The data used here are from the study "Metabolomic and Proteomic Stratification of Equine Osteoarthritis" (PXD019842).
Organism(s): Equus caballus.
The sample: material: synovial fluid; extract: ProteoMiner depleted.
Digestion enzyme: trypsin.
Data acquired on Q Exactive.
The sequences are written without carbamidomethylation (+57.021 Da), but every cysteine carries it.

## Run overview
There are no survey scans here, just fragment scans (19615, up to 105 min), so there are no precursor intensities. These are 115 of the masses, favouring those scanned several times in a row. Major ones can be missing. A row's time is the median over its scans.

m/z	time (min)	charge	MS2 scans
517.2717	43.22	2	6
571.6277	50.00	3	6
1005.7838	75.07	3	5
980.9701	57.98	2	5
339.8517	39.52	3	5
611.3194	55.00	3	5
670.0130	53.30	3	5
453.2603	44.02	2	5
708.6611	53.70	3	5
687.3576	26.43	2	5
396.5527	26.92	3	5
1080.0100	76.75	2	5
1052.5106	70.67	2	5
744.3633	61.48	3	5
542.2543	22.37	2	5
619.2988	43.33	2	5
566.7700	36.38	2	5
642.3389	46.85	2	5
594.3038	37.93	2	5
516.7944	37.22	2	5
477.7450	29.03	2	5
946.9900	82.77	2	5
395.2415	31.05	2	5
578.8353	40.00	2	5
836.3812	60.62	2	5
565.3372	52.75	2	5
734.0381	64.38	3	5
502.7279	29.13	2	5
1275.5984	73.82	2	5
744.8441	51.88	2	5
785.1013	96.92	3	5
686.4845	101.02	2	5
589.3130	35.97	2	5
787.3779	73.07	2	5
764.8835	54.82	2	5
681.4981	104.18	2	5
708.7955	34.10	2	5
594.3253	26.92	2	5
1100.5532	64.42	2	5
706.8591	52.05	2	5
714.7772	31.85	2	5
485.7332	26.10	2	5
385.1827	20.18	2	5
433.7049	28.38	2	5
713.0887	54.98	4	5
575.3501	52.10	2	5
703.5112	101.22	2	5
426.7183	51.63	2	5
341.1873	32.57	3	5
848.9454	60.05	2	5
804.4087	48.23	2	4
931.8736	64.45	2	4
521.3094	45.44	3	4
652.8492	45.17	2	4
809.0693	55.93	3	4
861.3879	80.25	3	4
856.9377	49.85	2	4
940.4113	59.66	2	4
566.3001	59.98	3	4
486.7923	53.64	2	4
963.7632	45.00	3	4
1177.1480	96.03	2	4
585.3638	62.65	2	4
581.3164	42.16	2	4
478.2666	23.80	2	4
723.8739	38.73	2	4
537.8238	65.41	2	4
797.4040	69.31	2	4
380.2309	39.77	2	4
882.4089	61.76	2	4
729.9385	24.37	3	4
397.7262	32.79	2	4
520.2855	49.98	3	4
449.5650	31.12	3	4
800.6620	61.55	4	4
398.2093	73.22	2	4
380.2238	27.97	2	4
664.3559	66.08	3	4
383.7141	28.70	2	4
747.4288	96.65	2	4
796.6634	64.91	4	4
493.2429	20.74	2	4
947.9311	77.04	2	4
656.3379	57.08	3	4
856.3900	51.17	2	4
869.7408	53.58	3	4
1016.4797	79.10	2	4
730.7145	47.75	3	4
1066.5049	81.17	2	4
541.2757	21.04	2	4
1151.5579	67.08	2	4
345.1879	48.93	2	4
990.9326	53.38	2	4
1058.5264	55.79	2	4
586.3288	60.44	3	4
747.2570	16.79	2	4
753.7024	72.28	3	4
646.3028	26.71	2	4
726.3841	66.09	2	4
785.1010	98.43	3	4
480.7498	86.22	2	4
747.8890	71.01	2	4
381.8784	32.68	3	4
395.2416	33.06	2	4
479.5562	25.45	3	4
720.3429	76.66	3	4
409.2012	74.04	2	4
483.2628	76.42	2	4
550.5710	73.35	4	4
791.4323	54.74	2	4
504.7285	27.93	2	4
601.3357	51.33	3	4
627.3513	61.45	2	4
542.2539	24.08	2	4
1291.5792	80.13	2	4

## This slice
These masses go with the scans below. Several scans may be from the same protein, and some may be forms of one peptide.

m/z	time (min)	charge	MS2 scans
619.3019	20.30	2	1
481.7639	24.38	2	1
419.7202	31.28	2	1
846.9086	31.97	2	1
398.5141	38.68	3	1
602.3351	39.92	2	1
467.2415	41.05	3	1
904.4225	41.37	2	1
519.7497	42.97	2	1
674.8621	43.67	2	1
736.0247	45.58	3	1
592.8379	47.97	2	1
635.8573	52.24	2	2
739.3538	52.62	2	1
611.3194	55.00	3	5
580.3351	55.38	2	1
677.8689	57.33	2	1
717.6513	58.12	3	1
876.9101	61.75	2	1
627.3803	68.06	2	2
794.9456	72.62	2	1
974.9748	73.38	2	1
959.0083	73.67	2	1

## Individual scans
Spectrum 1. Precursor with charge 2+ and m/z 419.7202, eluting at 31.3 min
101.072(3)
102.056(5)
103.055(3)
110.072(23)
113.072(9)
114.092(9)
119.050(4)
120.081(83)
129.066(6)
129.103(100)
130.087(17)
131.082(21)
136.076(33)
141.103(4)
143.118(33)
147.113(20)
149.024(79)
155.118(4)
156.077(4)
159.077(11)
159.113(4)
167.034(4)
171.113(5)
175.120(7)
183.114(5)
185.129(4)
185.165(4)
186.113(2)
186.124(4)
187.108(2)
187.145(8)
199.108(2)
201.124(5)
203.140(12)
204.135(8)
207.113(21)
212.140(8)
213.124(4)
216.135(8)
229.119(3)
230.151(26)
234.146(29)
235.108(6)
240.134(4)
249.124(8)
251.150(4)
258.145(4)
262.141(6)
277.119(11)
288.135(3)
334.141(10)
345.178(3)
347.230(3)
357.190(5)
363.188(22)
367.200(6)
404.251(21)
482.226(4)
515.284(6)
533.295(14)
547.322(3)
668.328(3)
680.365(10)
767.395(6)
Potential peptides: {"ASFEGISK": "confident, 99%"}
Protein: Xaa-Pro dipeptidase (PEPD, F6Y2H3)
Ions assigned:
101.072(3) "unassigned"
102.056(5) "imm E"
103.055(3) "unassigned"
110.072(23) "unassigned"
113.072(9) "unassigned"
114.092(9) "unassigned"
119.050(4) "unassigned"
120.081(83) "imm F"
129.066(6) "unassigned"
129.103(100) "y1-H2O"
130.087(17) "y1-NH3"
131.082(21) "a2"
136.076(33) "unassigned"
141.103(4) "unassigned"
143.118(33) "unassigned"
147.113(20) "y1"
149.024(79) "unassigned"
155.118(4) "unassigned"
156.077(4) "unassigned"
159.077(11) "b2"
159.113(4) "unassigned"
167.034(4) "unassigned"
171.113(5) "unassigned"
175.120(7) "unassigned"
183.114(5) "unassigned"
185.129(4) "unassigned"
185.165(4) "unassigned"
186.113(2) "unassigned"
186.124(4) "unassigned"
187.108(2) "unassigned"
187.145(8) "unassigned"
199.108(2) "unassigned"
201.124(5) "unassigned"
203.140(12) "unassigned"
204.135(8) "unassigned"
207.113(21) "unassigned"
212.140(8) "unassigned"
213.124(4) "unassigned"
216.135(8) "y2-H2O"
229.119(3) "unassigned"
230.151(26) "unassigned"
234.146(29) "y2"
235.108(6) "unassigned"
240.134(4) "unassigned"
249.124(8) "unassigned"
251.150(4) "unassigned"
258.145(4) "y5-H2O++"
262.141(6) "unassigned"
277.119(11) "unassigned"
288.135(3) "b3-H2O"
334.141(10) "internal FEG"
345.178(3) "unassigned"
347.230(3) "y3"
357.190(5) "unassigned"
363.188(22) "unassigned"
367.200(6) "unassigned"
404.251(21) "y4"
482.226(4) "unassigned"
515.284(6) "y5-H2O"
533.295(14) "y5"
547.322(3) "unassigned"
668.328(3) "unassigned"
680.365(10) "y6"
767.395(6) "y7"

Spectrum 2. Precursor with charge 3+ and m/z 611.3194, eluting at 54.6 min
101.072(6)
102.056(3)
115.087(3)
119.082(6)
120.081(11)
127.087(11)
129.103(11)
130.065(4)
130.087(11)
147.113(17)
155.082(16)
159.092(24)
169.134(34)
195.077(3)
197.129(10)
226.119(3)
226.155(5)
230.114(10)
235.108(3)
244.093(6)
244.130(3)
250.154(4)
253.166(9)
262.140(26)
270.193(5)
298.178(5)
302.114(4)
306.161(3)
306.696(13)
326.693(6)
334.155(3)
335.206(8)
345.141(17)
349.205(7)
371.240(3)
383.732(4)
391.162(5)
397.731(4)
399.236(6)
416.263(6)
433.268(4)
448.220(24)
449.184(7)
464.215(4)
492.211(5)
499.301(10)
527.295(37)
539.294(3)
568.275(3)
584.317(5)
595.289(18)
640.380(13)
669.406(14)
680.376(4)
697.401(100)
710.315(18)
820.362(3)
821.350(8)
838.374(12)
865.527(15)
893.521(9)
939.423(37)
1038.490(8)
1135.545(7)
Potential peptides: {"LREQLGPVTQDFWDK": "confident, 99%"}
Protein: Apolipoprotein A-I (APOA1, A0A9L0RR06)
Ions assigned:
101.072(6) "imm Q"
102.056(3) "imm E"
115.087(3) "unassigned"
119.082(6) "unassigned"
120.081(11) "imm F"
127.087(11) "b2-NH3++"
129.103(11) "y1-H2O"
130.065(4) "unassigned"
130.087(11) "y1-NH3"
147.113(17) "y1"
155.082(16) "internal GP"
159.092(24) "imm W"
169.134(34) "internal PV-CO"
195.077(3) "unassigned"
197.129(10) "internal PV"
226.119(3) "unassigned"
226.155(5) "unassigned"
230.114(10) "internal TQ"
235.108(3) "unassigned"
244.093(6) "internal QD"
244.130(3) "y2-H2O"
250.154(4) "unassigned"
253.166(9) "b2-NH3"
262.140(26) "y2"
270.193(5) "b2"
298.178(5) "internal PVT"
302.114(4) "internal WD"
306.161(3) "internal FW-CO"
306.696(13) "unassigned"
326.693(6) "unassigned"
334.155(3) "internal FW"
335.206(8) "unassigned"
345.141(17) "internal TQD"
349.205(7) "b6++"
371.240(3) "a3"
383.732(4) "unassigned"
391.162(5) "internal QDF"
397.731(4) "b7++"
399.236(6) "b3"
416.263(6) "unassigned"
433.268(4) "unassigned"
448.220(24) "y3"
449.184(7) "internal DFW"
464.215(4) "unassigned"
492.211(5) "internal TQDF"
499.301(10) "a4"
527.295(37) "b4"
539.294(3) "unassigned"
568.275(3) "y9++"
584.317(5) "unassigned"
595.289(18) "y4"
640.380(13) "b5"
669.406(14) "a6"
680.376(4) "b6-NH3"
697.401(100) "b6"
710.315(18) "y5"
820.362(3) "y6-H2O"
821.350(8) "y6-NH3"
838.374(12) "y6"
865.527(15) "a8"
893.521(9) "b8"
939.423(37) "y7"
1038.490(8) "y8"
1135.545(7) "y9"

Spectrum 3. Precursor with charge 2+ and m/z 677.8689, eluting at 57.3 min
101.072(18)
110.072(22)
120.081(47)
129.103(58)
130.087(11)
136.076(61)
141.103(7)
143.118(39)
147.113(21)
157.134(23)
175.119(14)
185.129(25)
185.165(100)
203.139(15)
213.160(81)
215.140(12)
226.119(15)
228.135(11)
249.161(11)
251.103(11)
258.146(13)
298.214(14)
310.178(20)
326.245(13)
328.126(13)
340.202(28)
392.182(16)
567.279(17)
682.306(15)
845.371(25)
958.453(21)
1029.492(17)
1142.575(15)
Potential peptides: {"LVLALYDYQEK": "confident, 99%"}
Protein: Spectrin alpha chain, non-erythrocytic 1 (SPTAN1, A0A3Q2LB26)
Ions assigned:
101.072(18) "imm Q"
110.072(22) "unassigned"
120.081(47) "unassigned"
129.103(58) "y1-H2O"
130.087(11) "y1-NH3"
136.076(61) "imm Y"
141.103(7) "unassigned"
143.118(39) "unassigned"
147.113(21) "y1"
157.134(23) "internal LA-CO"
175.119(14) "unassigned"
185.129(25) "internal LA"
185.165(100) "a2"
203.139(15) "unassigned"
213.160(81) "b2"
215.140(12) "unassigned"
226.119(15) "unassigned"
228.135(11) "unassigned"
249.161(11) "unassigned"
251.103(11) "unassigned"
258.146(13) "y2-H2O"
298.214(14) "internal LAL"
310.178(20) "unassigned"
326.245(13) "b3"
328.126(13) "unassigned"
340.202(28) "unassigned"
392.182(16) "internal LYD"
567.279(17) "y4"
682.306(15) "y5"
845.371(25) "y6"
958.453(21) "y7"
1029.492(17) "y8"
1142.575(15) "y9"

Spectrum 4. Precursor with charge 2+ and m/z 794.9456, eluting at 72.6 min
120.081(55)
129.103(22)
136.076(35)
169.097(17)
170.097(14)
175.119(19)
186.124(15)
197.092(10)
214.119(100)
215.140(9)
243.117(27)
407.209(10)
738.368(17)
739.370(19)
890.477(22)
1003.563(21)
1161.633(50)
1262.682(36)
Potential peptides: {"VNLTGTIQLLETMR": "confident, 99%"}
Protein: UDP-glucose 4-epimerase (GALE, F6SUZ2)
Ions assigned:
120.081(55) "unassigned"
129.103(22) "unassigned"
136.076(35) "unassigned"
169.097(17) "unassigned"
170.097(14) "unassigned"
175.119(19) "y1"
186.124(15) "a2"
197.092(10) "b2-NH3"
214.119(100) "b2"
215.140(9) "internal LT"
243.117(27) "unassigned"
407.209(10) "y3"
738.368(17) "unassigned"
739.370(19) "unassigned"
890.477(22) "y7"
1003.563(21) "y8"
1161.633(50) "y10"
1262.682(36) "y11"

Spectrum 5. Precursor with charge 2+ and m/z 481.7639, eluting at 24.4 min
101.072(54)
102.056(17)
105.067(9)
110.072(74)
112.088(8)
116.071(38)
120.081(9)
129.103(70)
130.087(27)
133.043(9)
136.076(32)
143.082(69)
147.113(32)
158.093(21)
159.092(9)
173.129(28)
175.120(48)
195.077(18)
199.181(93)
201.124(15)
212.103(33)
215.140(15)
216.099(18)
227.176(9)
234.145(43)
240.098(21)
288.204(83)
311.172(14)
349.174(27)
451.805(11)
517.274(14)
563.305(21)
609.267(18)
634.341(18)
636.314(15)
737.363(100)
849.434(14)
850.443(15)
Potential peptides: {"LSQATIDSK": "confident, 99%"}
Protein: Phospholipase A-2-activating protein (PLAA, F7CG24)
Ions assigned:
101.072(54) "imm Q"
102.056(17) "unassigned"
105.067(9) "unassigned"
110.072(74) "unassigned"
112.088(8) "unassigned"
116.071(38) "unassigned"
120.081(9) "unassigned"
129.103(70) "y1-H2O"
130.087(27) "y1-NH3"
133.043(9) "unassigned"
136.076(32) "unassigned"
143.082(69) "unassigned"
147.113(32) "y1"
158.093(21) "unassigned"
159.092(9) "unassigned"
173.129(28) "a2"
175.120(48) "unassigned"
195.077(18) "unassigned"
199.181(93) "unassigned"
201.124(15) "b2"
212.103(33) "unassigned"
215.140(15) "unassigned"
216.099(18) "unassigned"
227.176(9) "unassigned"
234.145(43) "y2"
240.098(21) "unassigned"
288.204(83) "unassigned"
311.172(14) "b3-H2O"
349.174(27) "y3"
451.805(11) "unassigned"
517.274(14) "unassigned"
563.305(21) "y5"
609.267(18) "unassigned"
634.341(18) "y6"
636.314(15) "unassigned"
737.363(100) "unassigned"
849.434(14) "y8"
850.443(15) "y8 M+1"

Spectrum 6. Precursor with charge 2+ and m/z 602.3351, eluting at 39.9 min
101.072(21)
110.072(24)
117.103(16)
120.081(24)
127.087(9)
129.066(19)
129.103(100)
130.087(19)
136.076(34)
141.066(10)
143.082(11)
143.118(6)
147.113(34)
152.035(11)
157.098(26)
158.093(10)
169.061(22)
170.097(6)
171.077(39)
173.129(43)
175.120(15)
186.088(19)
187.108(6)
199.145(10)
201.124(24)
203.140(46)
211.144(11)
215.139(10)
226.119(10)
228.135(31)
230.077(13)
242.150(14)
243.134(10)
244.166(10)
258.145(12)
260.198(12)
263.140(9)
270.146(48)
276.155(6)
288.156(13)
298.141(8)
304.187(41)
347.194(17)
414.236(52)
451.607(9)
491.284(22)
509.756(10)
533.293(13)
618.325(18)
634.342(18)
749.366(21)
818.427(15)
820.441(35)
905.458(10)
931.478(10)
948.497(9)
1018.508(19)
Potential peptides: {"GVVQSVTSVAEK": "confident, 99%"}
Protein: Gamma-synuclein (SNCG, A0A9L0RMF5)
Ions assigned:
101.072(21) "imm Q"
110.072(24) "unassigned"
117.103(16) "unassigned"
120.081(24) "unassigned"
127.087(9) "unassigned"
129.066(19) "unassigned"
129.103(100) "a2"
130.087(19) "y1-NH3"
136.076(34) "unassigned"
141.066(10) "unassigned"
143.082(11) "unassigned"
143.118(6) "unassigned"
147.113(34) "y1"
152.035(11) "unassigned"
157.098(26) "b2"
158.093(10) "unassigned"
169.061(22) "unassigned"
170.097(6) "unassigned"
171.077(39) "unassigned"
173.129(43) "unassigned"
175.120(15) "unassigned"
186.088(19) "unassigned"
187.108(6) "unassigned"
199.145(10) "unassigned"
201.124(24) "unassigned"
203.140(46) "unassigned"
211.144(11) "unassigned"
215.139(10) "unassigned"
226.119(10) "unassigned"
228.135(31) "unassigned"
230.077(13) "unassigned"
242.150(14) "unassigned"
243.134(10) "unassigned"
244.166(10) "unassigned"
258.145(12) "y2-H2O"
260.198(12) "unassigned"
263.140(9) "unassigned"
270.146(48) "internal SVT-H2O"
276.155(6) "y2"
288.156(13) "internal SVT"
298.141(8) "unassigned"
304.187(41) "unassigned"
347.194(17) "y3"
414.236(52) "internal VVQS"
451.607(9) "unassigned"
491.284(22) "unassigned"
509.756(10) "unassigned"
533.293(13) "y5"
618.325(18) "unassigned"
634.342(18) "y6"
749.366(21) "unassigned"
818.427(15) "unassigned"
820.441(35) "y8"
905.458(10) "unassigned"
931.478(10) "y9-NH3"
948.497(9) "y9"
1018.508(19) "unassigned"

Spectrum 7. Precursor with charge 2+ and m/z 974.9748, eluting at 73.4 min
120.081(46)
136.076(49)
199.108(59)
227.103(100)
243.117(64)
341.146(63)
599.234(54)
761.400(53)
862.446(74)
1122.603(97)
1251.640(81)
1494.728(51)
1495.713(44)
Potential peptides: {"IDPENEEFLTALCELR": "probable, 90%"}
Protein: Interferon induced protein with tetratricopeptide repeats 5 (IFIT5, A0A9L0TSZ4)
Ions assigned:
120.081(46) "imm F"
136.076(49) "unassigned"
199.108(59) "internal PE-CO"
227.103(100) "internal PE"
243.117(64) "unassigned"
341.146(63) "internal PEN"
599.234(54) "internal PENEE"
761.400(53) "y6"
862.446(74) "y7"
1122.603(97) "y9"
1251.640(81) "y10"
1494.728(51) "y12"
1495.713(44) "unassigned"

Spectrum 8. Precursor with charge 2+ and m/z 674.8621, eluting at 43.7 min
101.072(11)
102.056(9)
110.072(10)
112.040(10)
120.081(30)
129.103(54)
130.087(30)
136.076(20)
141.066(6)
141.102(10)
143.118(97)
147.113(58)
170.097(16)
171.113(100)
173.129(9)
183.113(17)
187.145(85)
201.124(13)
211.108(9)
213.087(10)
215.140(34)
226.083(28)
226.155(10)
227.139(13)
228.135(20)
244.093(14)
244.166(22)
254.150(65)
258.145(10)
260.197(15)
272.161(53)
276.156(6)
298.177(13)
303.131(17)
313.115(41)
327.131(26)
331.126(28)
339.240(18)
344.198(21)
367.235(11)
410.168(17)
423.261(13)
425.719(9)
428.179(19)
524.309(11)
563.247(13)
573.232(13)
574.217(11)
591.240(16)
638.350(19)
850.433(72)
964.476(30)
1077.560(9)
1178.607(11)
Potential peptides: {"AVTLNPDNTYIK": "confident, 99%"}
Protein: Interferon induced protein with tetratricopeptide repeats 5 (IFIT5, A0A9L0TSZ4)
Ions assigned:
101.072(11) "unassigned"
102.056(9) "unassigned"
110.072(10) "unassigned"
112.040(10) "unassigned"
120.081(30) "unassigned"
129.103(54) "y1-H2O"
130.087(30) "y1-NH3"
136.076(20) "imm Y"
141.066(6) "unassigned"
141.102(10) "unassigned"
143.118(97) "a2"
147.113(58) "y1"
170.097(16) "unassigned"
171.113(100) "b2"
173.129(9) "internal VT-CO"
183.113(17) "internal VT-H2O"
187.145(85) "internal TL-CO"
201.124(13) "internal VT"
211.108(9) "unassigned"
213.087(10) "internal PD"
215.140(34) "internal TL"
226.083(28) "unassigned"
226.155(10) "unassigned"
227.139(13) "unassigned"
228.135(20) "internal LN"
244.093(14) "unassigned"
244.166(22) "a3"
254.150(65) "b3-H2O"
258.145(10) "unassigned"
260.197(15) "y2"
272.161(53) "b3"
276.156(6) "unassigned"
298.177(13) "unassigned"
303.131(17) "unassigned"
313.115(41) "internal DNT-H2O"
327.131(26) "internal NPD"
331.126(28) "internal DNT"
339.240(18) "unassigned"
344.198(21) "unassigned"
367.235(11) "b4-H2O"
410.168(17) "unassigned"
423.261(13) "y3"
425.719(9) "y7++"
428.179(19) "internal PDNT"
524.309(11) "y4"
563.247(13) "unassigned"
573.232(13) "unassigned"
574.217(11) "unassigned"
591.240(16) "internal PDNTY"
638.350(19) "y5"
850.433(72) "y7"
964.476(30) "y8"
1077.560(9) "y9"
1178.607(11) "y10"

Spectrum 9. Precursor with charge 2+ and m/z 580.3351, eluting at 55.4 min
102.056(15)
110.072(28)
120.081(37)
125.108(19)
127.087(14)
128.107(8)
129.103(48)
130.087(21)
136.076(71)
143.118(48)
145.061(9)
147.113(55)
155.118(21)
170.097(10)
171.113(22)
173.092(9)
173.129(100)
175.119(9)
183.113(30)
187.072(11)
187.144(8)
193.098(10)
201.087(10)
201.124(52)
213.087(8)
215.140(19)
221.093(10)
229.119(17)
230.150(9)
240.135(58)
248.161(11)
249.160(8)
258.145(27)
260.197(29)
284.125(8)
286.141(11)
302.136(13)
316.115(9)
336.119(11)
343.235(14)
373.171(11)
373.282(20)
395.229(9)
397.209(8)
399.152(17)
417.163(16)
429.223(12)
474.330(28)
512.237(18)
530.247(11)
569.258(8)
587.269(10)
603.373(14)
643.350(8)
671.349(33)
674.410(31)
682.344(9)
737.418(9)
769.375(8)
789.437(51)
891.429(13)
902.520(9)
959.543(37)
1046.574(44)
Potential peptides: {"LSGLDAETLLK": "confident, 99%"}
Protein: Tyrosine-protein phosphatase non-receptor type (PTPN6, F6U9W6)
Ions assigned:
102.056(15) "imm E"
110.072(28) "unassigned"
120.081(37) "unassigned"
125.108(19) "unassigned"
127.087(14) "unassigned"
128.107(8) "unassigned"
129.103(48) "y1-H2O"
130.087(21) "y1-NH3"
136.076(71) "unassigned"
143.118(48) "internal GL-CO"
145.061(9) "internal SG"
147.113(55) "y1"
155.118(21) "unassigned"
170.097(10) "unassigned"
171.113(22) "internal GL"
173.092(9) "internal AE-CO"
173.129(100) "a2"
175.119(9) "unassigned"
183.113(30) "b2-H2O"
187.072(11) "internal DA"
187.144(8) "internal TL-CO"
193.098(10) "unassigned"
201.087(10) "internal AE"
201.124(52) "b2"
213.087(8) "unassigned"
215.140(19) "internal TL"
221.093(10) "unassigned"
229.119(17) "internal LD"
230.150(9) "a3"
240.135(58) "b3-H2O"
248.161(11) "unassigned"
249.160(8) "unassigned"
258.145(27) "b3"
260.197(29) "y2"
284.125(8) "internal AET-H2O"
286.141(11) "internal GLD"
302.136(13) "internal AET"
316.115(9) "internal DAE"
336.119(11) "unassigned"
343.235(14) "unassigned"
373.171(11) "internal SGLD"
373.282(20) "y3"
395.229(9) "unassigned"
397.209(8) "unassigned"
399.152(17) "unassigned"
417.163(16) "internal DAET"
429.223(12) "unassigned"
474.330(28) "y4"
512.237(18) "unassigned"
530.247(11) "unassigned"
569.258(8) "unassigned"
587.269(10) "unassigned"
603.373(14) "y5"
643.350(8) "unassigned"
671.349(33) "unassigned"
674.410(31) "y6"
682.344(9) "unassigned"
737.418(9) "unassigned"
769.375(8) "b8-H2O"
789.437(51) "y7"
891.429(13) "unassigned"
902.520(9) "y8"
959.543(37) "y9"
1046.574(44) "y10"

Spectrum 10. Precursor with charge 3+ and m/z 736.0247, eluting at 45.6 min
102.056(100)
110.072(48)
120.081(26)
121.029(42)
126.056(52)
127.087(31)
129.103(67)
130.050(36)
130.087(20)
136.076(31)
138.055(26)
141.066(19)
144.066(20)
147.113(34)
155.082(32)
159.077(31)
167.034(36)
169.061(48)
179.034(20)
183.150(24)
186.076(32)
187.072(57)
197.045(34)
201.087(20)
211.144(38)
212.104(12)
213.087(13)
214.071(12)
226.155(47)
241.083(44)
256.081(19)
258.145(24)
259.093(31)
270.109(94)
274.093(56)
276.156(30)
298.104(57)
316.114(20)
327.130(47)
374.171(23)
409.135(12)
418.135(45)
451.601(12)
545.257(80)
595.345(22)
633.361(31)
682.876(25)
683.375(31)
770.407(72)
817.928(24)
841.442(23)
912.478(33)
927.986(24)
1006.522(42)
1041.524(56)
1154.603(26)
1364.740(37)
Potential peptides: {"EGEEAGPGDPLLEAAPKPGDEK": "confident, 99%"}
Protein: Hsp90 co-chaperone Cdc37 (CDC37, A0A9L0S7L3)
Ions assigned:
102.056(100) "a1"
110.072(48) "unassigned"
120.081(26) "unassigned"
121.029(42) "unassigned"
126.056(52) "unassigned"
127.087(31) "unassigned"
129.103(67) "y1-H2O"
130.050(36) "unassigned"
130.087(20) "y1-NH3"
136.076(31) "unassigned"
138.055(26) "unassigned"
141.066(19) "unassigned"
144.066(20) "unassigned"
147.113(34) "y1"
155.082(32) "unassigned"
159.077(31) "a2"
167.034(36) "unassigned"
169.061(48) "b2-H2O"
179.034(20) "unassigned"
183.150(24) "unassigned"
186.076(32) "unassigned"
187.072(57) "b2"
197.045(34) "unassigned"
201.087(20) "unassigned"
211.144(38) "unassigned"
212.104(12) "internal GPG"
213.087(13) "unassigned"
214.071(12) "unassigned"
226.155(47) "unassigned"
241.083(44) "unassigned"
256.081(19) "unassigned"
258.145(24) "y2-H2O"
259.093(31) "unassigned"
270.109(94) "internal PGD"
274.093(56) "unassigned"
276.156(30) "y2"
298.104(57) "b3-H2O"
316.114(20) "b3"
327.130(47) "internal GPGD"
374.171(23) "unassigned"
409.135(12) "unassigned"
418.135(45) "unassigned"
451.601(12) "unassigned"
545.257(80) "y5"
595.345(22) "internal PLLEAA"
633.361(31) "unassigned"
682.876(25) "y13++"
683.375(31) "y13++ M+1"
770.407(72) "y7"
817.928(24) "unassigned"
841.442(23) "y8"
912.478(33) "y9"
927.986(24) "unassigned"
1006.522(42) "unassigned"
1041.524(56) "y10"
1154.603(26) "y11"
1364.740(37) "y13"

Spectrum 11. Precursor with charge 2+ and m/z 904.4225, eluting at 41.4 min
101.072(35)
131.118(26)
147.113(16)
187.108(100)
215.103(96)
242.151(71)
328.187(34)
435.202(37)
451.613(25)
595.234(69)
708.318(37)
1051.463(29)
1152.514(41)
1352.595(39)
Potential peptides: {"DVLQAETSQQLCCQK": "confident, 99%"}
Protein: Sorting nexin (SNX6, A0A9L0T431)
Ions assigned:
101.072(35) "imm Q"
131.118(26) "unassigned"
147.113(16) "y1"
187.108(100) "a2"
215.103(96) "b2"
242.151(71) "internal LQ"
328.187(34) "b3"
435.202(37) "y3"
451.613(25) "unassigned"
595.234(69) "y4"
708.318(37) "y5"
1051.463(29) "y8"
1152.514(41) "y9"
1352.595(39) "y11"

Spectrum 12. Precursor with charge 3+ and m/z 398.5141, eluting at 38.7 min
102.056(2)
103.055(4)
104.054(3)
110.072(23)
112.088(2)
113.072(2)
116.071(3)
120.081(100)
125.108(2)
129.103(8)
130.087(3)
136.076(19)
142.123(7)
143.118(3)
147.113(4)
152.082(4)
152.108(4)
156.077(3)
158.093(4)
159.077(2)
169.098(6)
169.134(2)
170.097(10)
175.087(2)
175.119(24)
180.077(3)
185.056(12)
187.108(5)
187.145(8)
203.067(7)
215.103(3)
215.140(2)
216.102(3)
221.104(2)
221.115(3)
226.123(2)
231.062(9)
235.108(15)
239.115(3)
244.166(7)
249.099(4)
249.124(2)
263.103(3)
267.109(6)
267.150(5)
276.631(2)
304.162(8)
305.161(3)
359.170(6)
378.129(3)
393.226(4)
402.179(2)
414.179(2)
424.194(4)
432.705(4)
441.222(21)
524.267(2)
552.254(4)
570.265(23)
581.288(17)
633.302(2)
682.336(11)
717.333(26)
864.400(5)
Potential peptides: {"VDDFFEHER": "confident, 99%"}
Protein: Sorting nexin (SNX6, A0A9L0T431)
Ions assigned:
102.056(2) "imm E"
103.055(4) "unassigned"
104.054(3) "unassigned"
110.072(23) "imm H"
112.088(2) "imm R-NH3"
113.072(2) "unassigned"
116.071(3) "unassigned"
120.081(100) "imm F"
125.108(2) "unassigned"
129.103(8) "unassigned"
130.087(3) "unassigned"
136.076(19) "unassigned"
142.123(7) "unassigned"
143.118(3) "unassigned"
147.113(4) "unassigned"
152.082(4) "unassigned"
152.108(4) "unassigned"
156.077(3) "unassigned"
158.093(4) "y1-NH3"
159.077(2) "unassigned"
169.098(6) "unassigned"
169.134(2) "unassigned"
170.097(10) "unassigned"
175.087(2) "unassigned"
175.119(24) "y1"
180.077(3) "unassigned"
185.056(12) "unassigned"
187.108(5) "a2"
187.145(8) "unassigned"
203.067(7) "internal DD-CO"
215.103(3) "b2"
215.140(2) "unassigned"
216.102(3) "unassigned"
221.104(2) "unassigned"
221.115(3) "y3++"
226.123(2) "unassigned"
231.062(9) "internal DD"
235.108(15) "internal DF-CO"
239.115(3) "internal EH-CO"
244.166(7) "unassigned"
249.099(4) "internal EH-H2O"
249.124(2) "unassigned"
263.103(3) "internal DF"
267.109(6) "internal EH"
267.150(5) "unassigned"
276.631(2) "y4-H2O++"
304.162(8) "y2"
305.161(3) "unassigned"
359.170(6) "y5++"
378.129(3) "internal DDF"
393.226(4) "unassigned"
402.179(2) "unassigned"
414.179(2) "internal FEH"
424.194(4) "y3-NH3"
432.705(4) "y6++"
441.222(21) "y3"
524.267(2) "unassigned"
552.254(4) "y4-H2O"
570.265(23) "y4"
581.288(17) "unassigned"
633.302(2) "unassigned"
682.336(11) "unassigned"
717.333(26) "y5"
864.400(5) "y6"

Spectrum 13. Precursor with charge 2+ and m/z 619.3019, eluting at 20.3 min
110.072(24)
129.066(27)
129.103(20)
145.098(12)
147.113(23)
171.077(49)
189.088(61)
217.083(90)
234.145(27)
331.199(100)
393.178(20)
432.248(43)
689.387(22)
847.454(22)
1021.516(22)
Potential peptides: {"TDSSSASAVTPSK": "confident, 99%"}
Protein: Ubiquitin carboxyl-terminal hydrolase (USP14, A0A5F5PHX0)
Ions assigned:
110.072(24) "unassigned"
129.066(27) "unassigned"
129.103(20) "y1-H2O"
145.098(12) "unassigned"
147.113(23) "y1"
171.077(49) "unassigned"
189.088(61) "a2"
217.083(90) "b2"
234.145(27) "y2"
331.199(100) "y3"
393.178(20) "unassigned"
432.248(43) "y4"
689.387(22) "y7"
847.454(22) "y9"
1021.516(22) "y11"

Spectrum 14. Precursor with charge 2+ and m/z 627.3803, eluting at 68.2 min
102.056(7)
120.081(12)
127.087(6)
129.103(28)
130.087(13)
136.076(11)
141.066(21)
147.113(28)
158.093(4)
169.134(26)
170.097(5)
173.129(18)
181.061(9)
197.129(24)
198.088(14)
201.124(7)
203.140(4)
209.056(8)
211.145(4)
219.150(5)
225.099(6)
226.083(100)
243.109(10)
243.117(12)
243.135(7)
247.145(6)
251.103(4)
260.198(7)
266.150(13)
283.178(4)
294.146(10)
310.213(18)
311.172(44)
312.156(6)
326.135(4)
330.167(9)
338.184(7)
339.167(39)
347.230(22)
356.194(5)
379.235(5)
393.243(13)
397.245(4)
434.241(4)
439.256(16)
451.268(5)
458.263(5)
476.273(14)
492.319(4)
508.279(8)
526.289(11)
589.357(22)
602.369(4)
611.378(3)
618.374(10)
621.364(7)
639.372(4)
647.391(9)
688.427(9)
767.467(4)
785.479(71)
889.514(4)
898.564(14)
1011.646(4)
Potential peptides: not identified

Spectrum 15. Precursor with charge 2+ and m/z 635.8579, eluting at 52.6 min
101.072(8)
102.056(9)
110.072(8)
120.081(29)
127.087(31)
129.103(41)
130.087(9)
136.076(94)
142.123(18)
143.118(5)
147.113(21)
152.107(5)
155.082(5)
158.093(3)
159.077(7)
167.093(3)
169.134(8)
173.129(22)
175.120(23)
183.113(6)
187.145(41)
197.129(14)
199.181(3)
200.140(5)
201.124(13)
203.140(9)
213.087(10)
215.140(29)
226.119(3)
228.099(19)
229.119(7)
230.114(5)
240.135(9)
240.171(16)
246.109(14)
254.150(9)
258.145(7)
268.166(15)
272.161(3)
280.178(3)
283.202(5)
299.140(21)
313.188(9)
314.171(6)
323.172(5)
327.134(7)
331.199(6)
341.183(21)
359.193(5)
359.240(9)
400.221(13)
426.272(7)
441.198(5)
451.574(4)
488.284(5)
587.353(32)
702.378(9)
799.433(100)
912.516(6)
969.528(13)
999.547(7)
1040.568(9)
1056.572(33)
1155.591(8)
Potential peptides: {"LTGSLPDVEALR": "confident, 99%"}
Protein: Probable E3 ubiquitin-protein ligase HERC4 (HERC4, F6QI34)
Ions assigned:
101.072(8) "unassigned"
102.056(9) "imm E"
110.072(8) "unassigned"
120.081(29) "unassigned"
127.087(31) "unassigned"
129.103(41) "unassigned"
130.087(9) "unassigned"
136.076(94) "unassigned"
142.123(18) "unassigned"
143.118(5) "unassigned"
147.113(21) "unassigned"
152.107(5) "unassigned"
155.082(5) "unassigned"
158.093(3) "y1-NH3"
159.077(7) "unassigned"
167.093(3) "unassigned"
169.134(8) "unassigned"
173.129(22) "unassigned"
175.120(23) "y1"
183.113(6) "unassigned"
187.145(41) "a2"
197.129(14) "b2-H2O"
199.181(3) "unassigned"
200.140(5) "unassigned"
201.124(13) "unassigned"
203.140(9) "unassigned"
213.087(10) "unassigned"
215.140(29) "b2"
226.119(3) "unassigned"
228.099(19) "internal TGS-H2O"
229.119(7) "unassigned"
230.114(5) "unassigned"
240.135(9) "internal GSL-H2O"
240.171(16) "unassigned"
246.109(14) "internal TGS"
254.150(9) "b3-H2O"
258.145(7) "internal GSL"
268.166(15) "unassigned"
272.161(3) "b3"
280.178(3) "unassigned"
283.202(5) "unassigned"
299.140(21) "unassigned"
313.188(9) "unassigned"
314.171(6) "internal EAL"
323.172(5) "unassigned"
327.134(7) "unassigned"
331.199(6) "a4"
341.183(21) "b4-H2O"
359.193(5) "b4"
359.240(9) "y3"
400.221(13) "y7++"
426.272(7) "unassigned"
441.198(5) "internal PDVE"
451.574(4) "unassigned"
488.284(5) "y4"
587.353(32) "y5"
702.378(9) "y6"
799.433(100) "y7"
912.516(6) "y8"
969.528(13) "unassigned"
999.547(7) "y9"
1040.568(9) "unassigned"
1056.572(33) "y10"
1155.591(8) "unassigned"

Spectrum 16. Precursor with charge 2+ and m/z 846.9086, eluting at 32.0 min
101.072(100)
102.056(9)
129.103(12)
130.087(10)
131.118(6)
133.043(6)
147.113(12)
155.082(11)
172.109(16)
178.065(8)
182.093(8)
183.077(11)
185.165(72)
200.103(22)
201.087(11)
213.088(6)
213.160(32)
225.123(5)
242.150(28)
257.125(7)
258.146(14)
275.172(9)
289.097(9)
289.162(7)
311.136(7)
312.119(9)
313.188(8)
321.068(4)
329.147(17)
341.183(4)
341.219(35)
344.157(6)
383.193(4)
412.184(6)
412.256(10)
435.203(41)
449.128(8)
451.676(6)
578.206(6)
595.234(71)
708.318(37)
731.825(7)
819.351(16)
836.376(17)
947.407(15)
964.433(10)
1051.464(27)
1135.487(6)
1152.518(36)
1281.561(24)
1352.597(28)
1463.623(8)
Compared with scan 11, this peptide measures about 115.03 Da lighter. Recurring here: scan 11's y1, y3, y4, y5, y8, y9 and y11. Moved by the same mass: scan 11's b3 to 213.160 (b2 here).
Potential peptides: {"VLQAETSQQLCCQK": "confident, 99%"}
Protein: Sorting nexin (SNX6, A0A9L0T431)
Ions assigned:
101.072(100) "imm Q"
102.056(9) "imm E"
129.103(12) "y1-H2O"
130.087(10) "y1-NH3"
131.118(6) "unassigned"
133.043(6) "imm C(cam)"
147.113(12) "y1"
155.082(11) "unassigned"
172.109(16) "internal QA-CO"
178.065(8) "unassigned"
182.093(8) "unassigned"
183.077(11) "internal AE-H2O"
185.165(72) "a2"
200.103(22) "internal QA"
201.087(11) "internal AE"
213.088(6) "unassigned"
213.160(32) "b2"
225.123(5) "unassigned"
242.150(28) "internal LQ"
257.125(7) "internal QQ"
258.146(14) "y2-NH3"
275.172(9) "y2"
289.097(9) "internal CQ"
289.162(7) "unassigned"
311.136(7) "internal QAE-H2O"
312.119(9) "unassigned"
313.188(8) "internal LQA"
321.068(4) "internal CC"
329.147(17) "internal QAE"
341.183(4) "unassigned"
341.219(35) "b3"
344.157(6) "internal SQQ"
383.193(4) "unassigned"
412.184(6) "unassigned"
412.256(10) "b4"
435.203(41) "y3"
449.128(8) "internal CCQ"
451.676(6) "unassigned"
578.206(6) "y4-NH3"
595.234(71) "y4"
708.318(37) "y5"
731.825(7) "y12-H2O++"
819.351(16) "y6-NH3"
836.376(17) "y6"
947.407(15) "y7-NH3"
964.433(10) "y7"
1051.464(27) "y8"
1135.487(6) "y9-NH3"
1152.518(36) "y9"
1281.561(24) "y10"
1352.597(28) "y11"
1463.623(8) "y12-NH3"

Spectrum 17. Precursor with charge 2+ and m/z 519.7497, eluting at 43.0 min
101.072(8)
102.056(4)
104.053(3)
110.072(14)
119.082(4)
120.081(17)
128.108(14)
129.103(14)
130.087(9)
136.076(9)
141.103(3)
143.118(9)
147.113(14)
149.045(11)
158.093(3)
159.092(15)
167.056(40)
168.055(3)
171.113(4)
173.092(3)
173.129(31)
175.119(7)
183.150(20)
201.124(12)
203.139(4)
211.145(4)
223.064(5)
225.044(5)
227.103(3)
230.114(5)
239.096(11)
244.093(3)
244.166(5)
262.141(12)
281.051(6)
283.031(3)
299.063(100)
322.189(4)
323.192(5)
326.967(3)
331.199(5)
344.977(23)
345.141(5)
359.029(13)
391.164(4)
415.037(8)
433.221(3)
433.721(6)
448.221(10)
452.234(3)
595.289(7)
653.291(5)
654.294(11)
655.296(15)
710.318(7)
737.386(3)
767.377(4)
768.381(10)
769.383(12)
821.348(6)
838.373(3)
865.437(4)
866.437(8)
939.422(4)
Relative to scan 2, this peptide measures about 793.45 Da lighter. Shared peaks include that scan's y1, y2, y3, y4, y5, y6 and y7.
Potential peptides: {"VTQDFWDK": "confident, 99%"}
Protein: Apolipoprotein A-I (APOA1, A0A9L0RR06)
Ions assigned:
101.072(8) "imm Q"
102.056(4) "unassigned"
104.053(3) "unassigned"
110.072(14) "unassigned"
119.082(4) "unassigned"
120.081(17) "imm F"
128.108(14) "unassigned"
129.103(14) "y1-H2O"
130.087(9) "y1-NH3"
136.076(9) "unassigned"
141.103(3) "unassigned"
143.118(9) "unassigned"
147.113(14) "y1"
149.045(11) "unassigned"
158.093(3) "unassigned"
159.092(15) "imm W"
167.056(40) "unassigned"
168.055(3) "unassigned"
171.113(4) "unassigned"
173.092(3) "unassigned"
173.129(31) "a2"
175.119(7) "unassigned"
183.150(20) "unassigned"
201.124(12) "b2"
203.139(4) "unassigned"
211.145(4) "unassigned"
223.064(5) "unassigned"
225.044(5) "unassigned"
227.103(3) "unassigned"
230.114(5) "unassigned"
239.096(11) "unassigned"
244.093(3) "unassigned"
244.166(5) "unassigned"
262.141(12) "y2"
281.051(6) "unassigned"
283.031(3) "unassigned"
299.063(100) "unassigned"
322.189(4) "unassigned"
323.192(5) "unassigned"
326.967(3) "unassigned"
331.199(5) "unassigned"
344.977(23) "unassigned"
345.141(5) "internal TQD"
359.029(13) "unassigned"
391.164(4) "internal QDF"
415.037(8) "unassigned"
433.221(3) "unassigned"
433.721(6) "unassigned"
448.221(10) "y3"
452.234(3) "unassigned"
595.289(7) "y4"
653.291(5) "unassigned"
654.294(11) "unassigned"
655.296(15) "unassigned"
710.318(7) "y5"
737.386(3) "unassigned"
767.377(4) "unassigned"
768.381(10) "unassigned"
769.383(12) "unassigned"
821.348(6) "y6-NH3"
838.373(3) "y6"
865.437(4) "unassigned"
866.437(8) "unassigned"
939.422(4) "y7"

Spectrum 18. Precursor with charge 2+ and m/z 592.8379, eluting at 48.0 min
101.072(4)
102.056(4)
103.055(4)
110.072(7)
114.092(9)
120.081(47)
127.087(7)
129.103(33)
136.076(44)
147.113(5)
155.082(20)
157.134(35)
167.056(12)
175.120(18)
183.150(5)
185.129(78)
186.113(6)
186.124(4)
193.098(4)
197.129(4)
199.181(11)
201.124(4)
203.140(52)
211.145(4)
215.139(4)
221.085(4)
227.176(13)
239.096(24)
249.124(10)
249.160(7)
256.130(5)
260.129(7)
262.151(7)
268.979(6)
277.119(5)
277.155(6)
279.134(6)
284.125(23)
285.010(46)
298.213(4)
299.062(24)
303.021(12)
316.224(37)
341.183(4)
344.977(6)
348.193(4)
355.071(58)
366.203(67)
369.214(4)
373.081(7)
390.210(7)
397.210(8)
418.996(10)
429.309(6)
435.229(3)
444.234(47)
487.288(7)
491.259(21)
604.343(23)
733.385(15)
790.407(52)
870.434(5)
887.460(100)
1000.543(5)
Potential peptides: {"LALPGELTQSR": "confident, 99%"}
Protein: VPS26 retromer complex component A (VPS26A, A0A9L0TPG2)
Ions assigned:
101.072(4) "imm Q"
102.056(4) "imm E"
103.055(4) "unassigned"
110.072(7) "unassigned"
114.092(9) "unassigned"
120.081(47) "unassigned"
127.087(7) "unassigned"
129.103(33) "unassigned"
136.076(44) "unassigned"
147.113(5) "unassigned"
155.082(20) "unassigned"
157.134(35) "a2"
167.056(12) "unassigned"
175.120(18) "y1"
183.150(5) "unassigned"
185.129(78) "b2"
186.113(6) "unassigned"
186.124(4) "unassigned"
193.098(4) "unassigned"
197.129(4) "unassigned"
199.181(11) "unassigned"
201.124(4) "unassigned"
203.140(52) "unassigned"
211.145(4) "unassigned"
215.139(4) "unassigned"
221.085(4) "unassigned"
227.176(13) "unassigned"
239.096(24) "unassigned"
249.124(10) "unassigned"
249.160(7) "unassigned"
256.130(5) "unassigned"
260.129(7) "unassigned"
262.151(7) "y2"
268.979(6) "unassigned"
277.119(5) "unassigned"
277.155(6) "unassigned"
279.134(6) "unassigned"
284.125(23) "internal PGE"
285.010(46) "unassigned"
298.213(4) "b3"
299.062(24) "unassigned"
303.021(12) "unassigned"
316.224(37) "unassigned"
341.183(4) "unassigned"
344.977(6) "unassigned"
348.193(4) "unassigned"
355.071(58) "unassigned"
366.203(67) "unassigned"
369.214(4) "unassigned"
373.081(7) "unassigned"
390.210(7) "y3"
397.210(8) "internal LPGE"
418.996(10) "unassigned"
429.309(6) "unassigned"
435.229(3) "y8-H2O++"
444.234(47) "y8++"
487.288(7) "unassigned"
491.259(21) "y4"
604.343(23) "y5"
733.385(15) "y6"
790.407(52) "y7"
870.434(5) "y8-NH3"
887.460(100) "y8"
1000.543(5) "y9"

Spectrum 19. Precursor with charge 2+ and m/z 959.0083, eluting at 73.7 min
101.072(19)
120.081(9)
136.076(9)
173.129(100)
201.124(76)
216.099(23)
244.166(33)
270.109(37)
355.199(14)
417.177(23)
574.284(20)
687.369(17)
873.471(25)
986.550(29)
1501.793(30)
Potential peptides: {"SLSQPGDFVLSVLSDQPK": "probable, 90%"}
Protein: Tyrosine-protein phosphatase non-receptor type (PTPN6, F6U9W6)
Ions assigned:
101.072(19) "imm Q"
120.081(9) "imm F"
136.076(9) "unassigned"
173.129(100) "a2"
201.124(76) "b2"
216.099(23) "internal SQ"
244.166(33) "y2"
270.109(37) "internal PGD"
355.199(14) "y3-NH3"
417.177(23) "internal PGDF"
574.284(20) "y5"
687.369(17) "y6"
873.471(25) "y8"
986.550(29) "y9"
1501.793(30) "y14"

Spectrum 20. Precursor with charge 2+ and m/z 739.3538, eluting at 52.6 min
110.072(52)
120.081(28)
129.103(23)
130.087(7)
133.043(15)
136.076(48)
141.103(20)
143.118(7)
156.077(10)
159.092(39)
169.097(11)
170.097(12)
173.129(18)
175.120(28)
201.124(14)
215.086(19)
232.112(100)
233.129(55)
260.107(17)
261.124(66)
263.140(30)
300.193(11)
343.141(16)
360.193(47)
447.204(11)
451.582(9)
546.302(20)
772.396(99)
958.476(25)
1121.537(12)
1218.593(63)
Potential peptides: {"CVPYWPEVGSQR": "probable, 95%"}
Protein: Tyrosine-protein phosphatase non-receptor type (PTPN6, F6U9W6)
Ions assigned:
110.072(52) "unassigned"
120.081(28) "unassigned"
129.103(23) "unassigned"
130.087(7) "unassigned"
133.043(15) "a1"
136.076(48) "imm Y"
141.103(20) "unassigned"
143.118(7) "unassigned"
156.077(10) "unassigned"
159.092(39) "imm W"
169.097(11) "unassigned"
170.097(12) "unassigned"
173.129(18) "unassigned"
175.120(28) "y1"
201.124(14) "unassigned"
215.086(19) "unassigned"
232.112(100) "a2"
233.129(55) "internal PY-CO"
260.107(17) "b2"
261.124(66) "internal PY"
263.140(30) "unassigned"
300.193(11) "unassigned"
343.141(16) "unassigned"
360.193(47) "internal VPY"
447.204(11) "internal PYW"
451.582(9) "unassigned"
546.302(20) "y5"
772.396(99) "y7"
958.476(25) "y8"
1121.537(12) "y9"
1218.593(63) "y10"

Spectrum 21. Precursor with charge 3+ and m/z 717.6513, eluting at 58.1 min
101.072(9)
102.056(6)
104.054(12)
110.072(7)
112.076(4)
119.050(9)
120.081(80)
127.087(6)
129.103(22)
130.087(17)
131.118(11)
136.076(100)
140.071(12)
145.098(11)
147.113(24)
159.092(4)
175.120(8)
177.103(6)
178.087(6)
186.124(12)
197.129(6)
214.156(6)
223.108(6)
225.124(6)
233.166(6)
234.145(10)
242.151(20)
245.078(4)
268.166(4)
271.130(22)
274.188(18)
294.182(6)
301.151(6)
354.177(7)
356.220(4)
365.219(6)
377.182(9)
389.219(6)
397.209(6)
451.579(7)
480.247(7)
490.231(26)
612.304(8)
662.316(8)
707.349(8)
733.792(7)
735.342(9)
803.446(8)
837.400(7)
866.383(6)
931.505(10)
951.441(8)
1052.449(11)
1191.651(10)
Potential peptides: {"TADRQYMEGFN[Deamidated]DELDAFK": "likely, 80%", "TADRQYMEGFNDELDAFK picked at isotope +1": "unlikely, 10%"}
The 1 Da shift has two readings: isotope or deamidation.
Protein: Hsp90 co-chaperone Cdc37 (CDC37, A0A9L0S7L3)
Ions assigned, assuming the first:
101.072(9) "imm Q"
102.056(6) "imm E"
104.054(12) "imm M"
110.072(7) "unassigned"
112.076(4) "unassigned"
119.050(9) "unassigned"
120.081(80) "imm F"
127.087(6) "unassigned"
129.103(22) "y1-H2O"
130.087(17) "y1-NH3"
131.118(11) "unassigned"
136.076(100) "imm Y"
140.071(12) "unassigned"
145.098(11) "a2"
147.113(24) "y1"
159.092(4) "unassigned"
175.120(8) "unassigned"
177.103(6) "unassigned"
178.087(6) "unassigned"
186.124(12) "unassigned"
197.129(6) "unassigned"
214.156(6) "unassigned"
223.108(6) "unassigned"
225.124(6) "unassigned"
233.166(6) "unassigned"
234.145(10) "unassigned"
242.151(20) "unassigned"
245.078(4) "internal DE"
268.166(4) "unassigned"
271.130(22) "unassigned"
274.188(18) "unassigned"
294.182(6) "y2"
301.151(6) "unassigned"
354.177(7) "unassigned"
356.220(4) "unassigned"
365.219(6) "y3"
377.182(9) "unassigned"
389.219(6) "unassigned"
397.209(6) "unassigned"
451.579(7) "unassigned"
480.247(7) "y4"
490.231(26) "unassigned"
612.304(8) "unassigned"
662.316(8) "unassigned"
707.349(8) "a6"
733.792(7) "unassigned"
735.342(9) "b6"
803.446(8) "unassigned"
837.400(7) "y7"
866.383(6) "b7"
931.505(10) "unassigned"
951.441(8) "unassigned"
1052.449(11) "b9"
1191.651(10) "unassigned"

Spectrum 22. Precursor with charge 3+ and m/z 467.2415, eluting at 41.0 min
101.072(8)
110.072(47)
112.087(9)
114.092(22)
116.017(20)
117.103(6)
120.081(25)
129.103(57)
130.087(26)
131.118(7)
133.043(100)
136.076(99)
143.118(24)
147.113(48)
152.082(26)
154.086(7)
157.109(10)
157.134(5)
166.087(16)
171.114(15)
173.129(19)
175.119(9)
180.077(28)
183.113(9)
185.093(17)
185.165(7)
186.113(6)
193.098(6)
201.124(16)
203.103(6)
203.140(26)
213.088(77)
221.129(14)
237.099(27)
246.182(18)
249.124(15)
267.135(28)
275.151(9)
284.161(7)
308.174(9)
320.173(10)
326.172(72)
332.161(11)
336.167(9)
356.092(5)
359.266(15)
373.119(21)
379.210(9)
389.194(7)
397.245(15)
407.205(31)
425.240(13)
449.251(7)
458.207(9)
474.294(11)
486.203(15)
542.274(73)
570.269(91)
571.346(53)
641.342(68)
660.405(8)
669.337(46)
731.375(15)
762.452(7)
Potential peptides: {"RYSYVCPDLVK": "confident, 99%"}
Protein: Actin-related protein 3B-like protein (K9K2D8)
Ions assigned:
101.072(8) "unassigned"
110.072(47) "unassigned"
112.087(9) "imm R-NH3"
114.092(22) "unassigned"
116.017(20) "unassigned"
117.103(6) "unassigned"
120.081(25) "unassigned"
129.103(57) "y1-H2O"
130.087(26) "y1-NH3"
131.118(7) "unassigned"
133.043(100) "imm C(cam)"
136.076(99) "imm Y"
143.118(24) "unassigned"
147.113(48) "y1"
152.082(26) "unassigned"
154.086(7) "unassigned"
157.109(10) "unassigned"
157.134(5) "unassigned"
166.087(16) "unassigned"
171.114(15) "unassigned"
173.129(19) "unassigned"
175.119(9) "unassigned"
180.077(28) "unassigned"
183.113(9) "unassigned"
185.093(17) "unassigned"
185.165(7) "unassigned"
186.113(6) "unassigned"
193.098(6) "unassigned"
201.124(16) "unassigned"
203.103(6) "unassigned"
203.140(26) "unassigned"
213.088(77) "unassigned"
221.129(14) "unassigned"
237.099(27) "unassigned"
246.182(18) "y2"
249.124(15) "unassigned"
267.135(28) "unassigned"
275.151(9) "unassigned"
284.161(7) "unassigned"
308.174(9) "unassigned"
320.173(10) "b2"
326.172(72) "internal PDL"
332.161(11) "unassigned"
336.167(9) "unassigned"
356.092(5) "unassigned"
359.266(15) "y3"
373.119(21) "internal CPD"
379.210(9) "a3"
389.194(7) "b3-H2O"
397.245(15) "unassigned"
407.205(31) "b3"
425.240(13) "internal PDLV"
449.251(7) "unassigned"
458.207(9) "unassigned"
474.294(11) "y4"
486.203(15) "internal CPDL"
542.274(73) "a4"
570.269(91) "b4"
571.346(53) "y5"
641.342(68) "a5"
660.405(8) "unassigned"
669.337(46) "b5"
731.375(15) "y6"
762.452(7) "unassigned"

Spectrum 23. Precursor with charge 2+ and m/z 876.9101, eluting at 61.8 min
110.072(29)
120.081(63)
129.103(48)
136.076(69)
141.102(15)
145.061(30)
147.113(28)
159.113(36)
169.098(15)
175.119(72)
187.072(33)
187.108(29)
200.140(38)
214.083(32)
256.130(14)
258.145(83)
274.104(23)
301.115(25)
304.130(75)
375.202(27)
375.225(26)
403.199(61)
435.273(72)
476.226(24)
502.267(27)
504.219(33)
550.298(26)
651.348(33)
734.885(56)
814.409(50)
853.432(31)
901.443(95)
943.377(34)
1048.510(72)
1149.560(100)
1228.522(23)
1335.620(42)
Potential peptides: {"VSSGSGETFSYTDFLR": "confident, 99%"}
Protein: Allograft inflammatory factor 1 (AIF1, F7BN52)
Ions assigned:
110.072(29) "unassigned"
120.081(63) "imm F"
129.103(48) "unassigned"
136.076(69) "imm Y"
141.102(15) "unassigned"
145.061(30) "internal SG"
147.113(28) "unassigned"
159.113(36) "a2"
169.098(15) "b2-H2O"
175.119(72) "y1"
187.072(33) "internal GE"
187.108(29) "b2"
200.140(38) "unassigned"
214.083(32) "unassigned"
256.130(14) "b3-H2O"
258.145(83) "unassigned"
274.104(23) "internal SGE"
301.115(25) "unassigned"
304.130(75) "unassigned"
375.202(27) "unassigned"
375.225(26) "unassigned"
403.199(61) "unassigned"
435.273(72) "y3"
476.226(24) "unassigned"
502.267(27) "unassigned"
504.219(33) "unassigned"
550.298(26) "y4"
651.348(33) "y5"
734.885(56) "unassigned"
814.409(50) "y6"
853.432(31) "unassigned"
901.443(95) "y7"
943.377(34) "unassigned"
1048.510(72) "y8"
1149.560(100) "y9"
1228.522(23) "unassigned"
1335.620(42) "y11"

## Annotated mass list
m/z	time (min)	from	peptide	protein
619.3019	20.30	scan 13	TDSSSASAVTPSK	USP14
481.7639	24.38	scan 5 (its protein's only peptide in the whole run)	LSQATIDSK	PLAA (rests on one peptide)
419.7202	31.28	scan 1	ASFEGISK	PEPD
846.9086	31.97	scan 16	VLQAETSQQLCCQK	SNX6
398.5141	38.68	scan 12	VDDFFEHER	SNX6
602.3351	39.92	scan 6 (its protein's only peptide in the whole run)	GVVQSVTSVAEK	SNCG (rests on one peptide)
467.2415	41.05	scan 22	RYSYVCPDLVK	Actin-related protein 3B-like protein (K9K2D8)
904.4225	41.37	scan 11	DVLQAETSQQLCCQK	SNX6
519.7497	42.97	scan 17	VTQDFWDK	APOA1
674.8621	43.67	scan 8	AVTLNPDNTYIK	IFIT5
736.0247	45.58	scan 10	EGEEAGPGDPLLEAAPKPGDEK	CDC37
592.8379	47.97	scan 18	LALPGELTQSR	VPS26A
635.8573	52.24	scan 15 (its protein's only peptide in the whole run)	LTGSLPDVEALR	HERC4 (rests on one peptide)
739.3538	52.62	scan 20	CVPYWPEVGSQR	PTPN6
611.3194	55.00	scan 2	LREQLGPVTQDFWDK	APOA1
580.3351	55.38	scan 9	LSGLDAETLLK	PTPN6
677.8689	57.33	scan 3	LVLALYDYQEK	SPTAN1
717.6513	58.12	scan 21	TADRQYMEGFN[Deamidated]DELDAFK (uncertain)	CDC37
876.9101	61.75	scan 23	VSSGSGETFSYTDFLR	AIF1
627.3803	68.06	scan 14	unknown	-
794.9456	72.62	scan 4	VNLTGTIQLLETMR	GALE
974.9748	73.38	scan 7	IDPENEEFLTALCELR	IFIT5
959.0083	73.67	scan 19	SLSQPGDFVLSVLSDQPK	PTPN6

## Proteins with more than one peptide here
- Scans 2 and 17: 2 peptides of Apolipoprotein A-I (APOA1, A0A9L0RR06). These scans cover residues 83-97 of its 251 residues.
- Scans 7 and 8: 2 peptides of Interferon induced protein with tetratricopeptide repeats 5 (IFIT5, A0A9L0TSZ4). These scans cover residues 262-273 and 519-534 of its 537 residues.
- Scans 9, 19 and 20: 3 peptides of Tyrosine-protein phosphatase non-receptor type (PTPN6, F6U9W6). These scans cover residues 11-21, 140-157 and 363-374 of its 597 residues.
- Scans 10 and 21: 2 peptides of Hsp90 co-chaperone Cdc37 (CDC37, A0A9L0S7L3). These scans cover residues 329-346 and 439-460 of its 464 residues.
- Scans 11, 12 and 16: 3 peptides of Sorting nexin (SNX6, A0A9L0T431). These scans cover residues 206-214 and 336-350 of its 394 residues.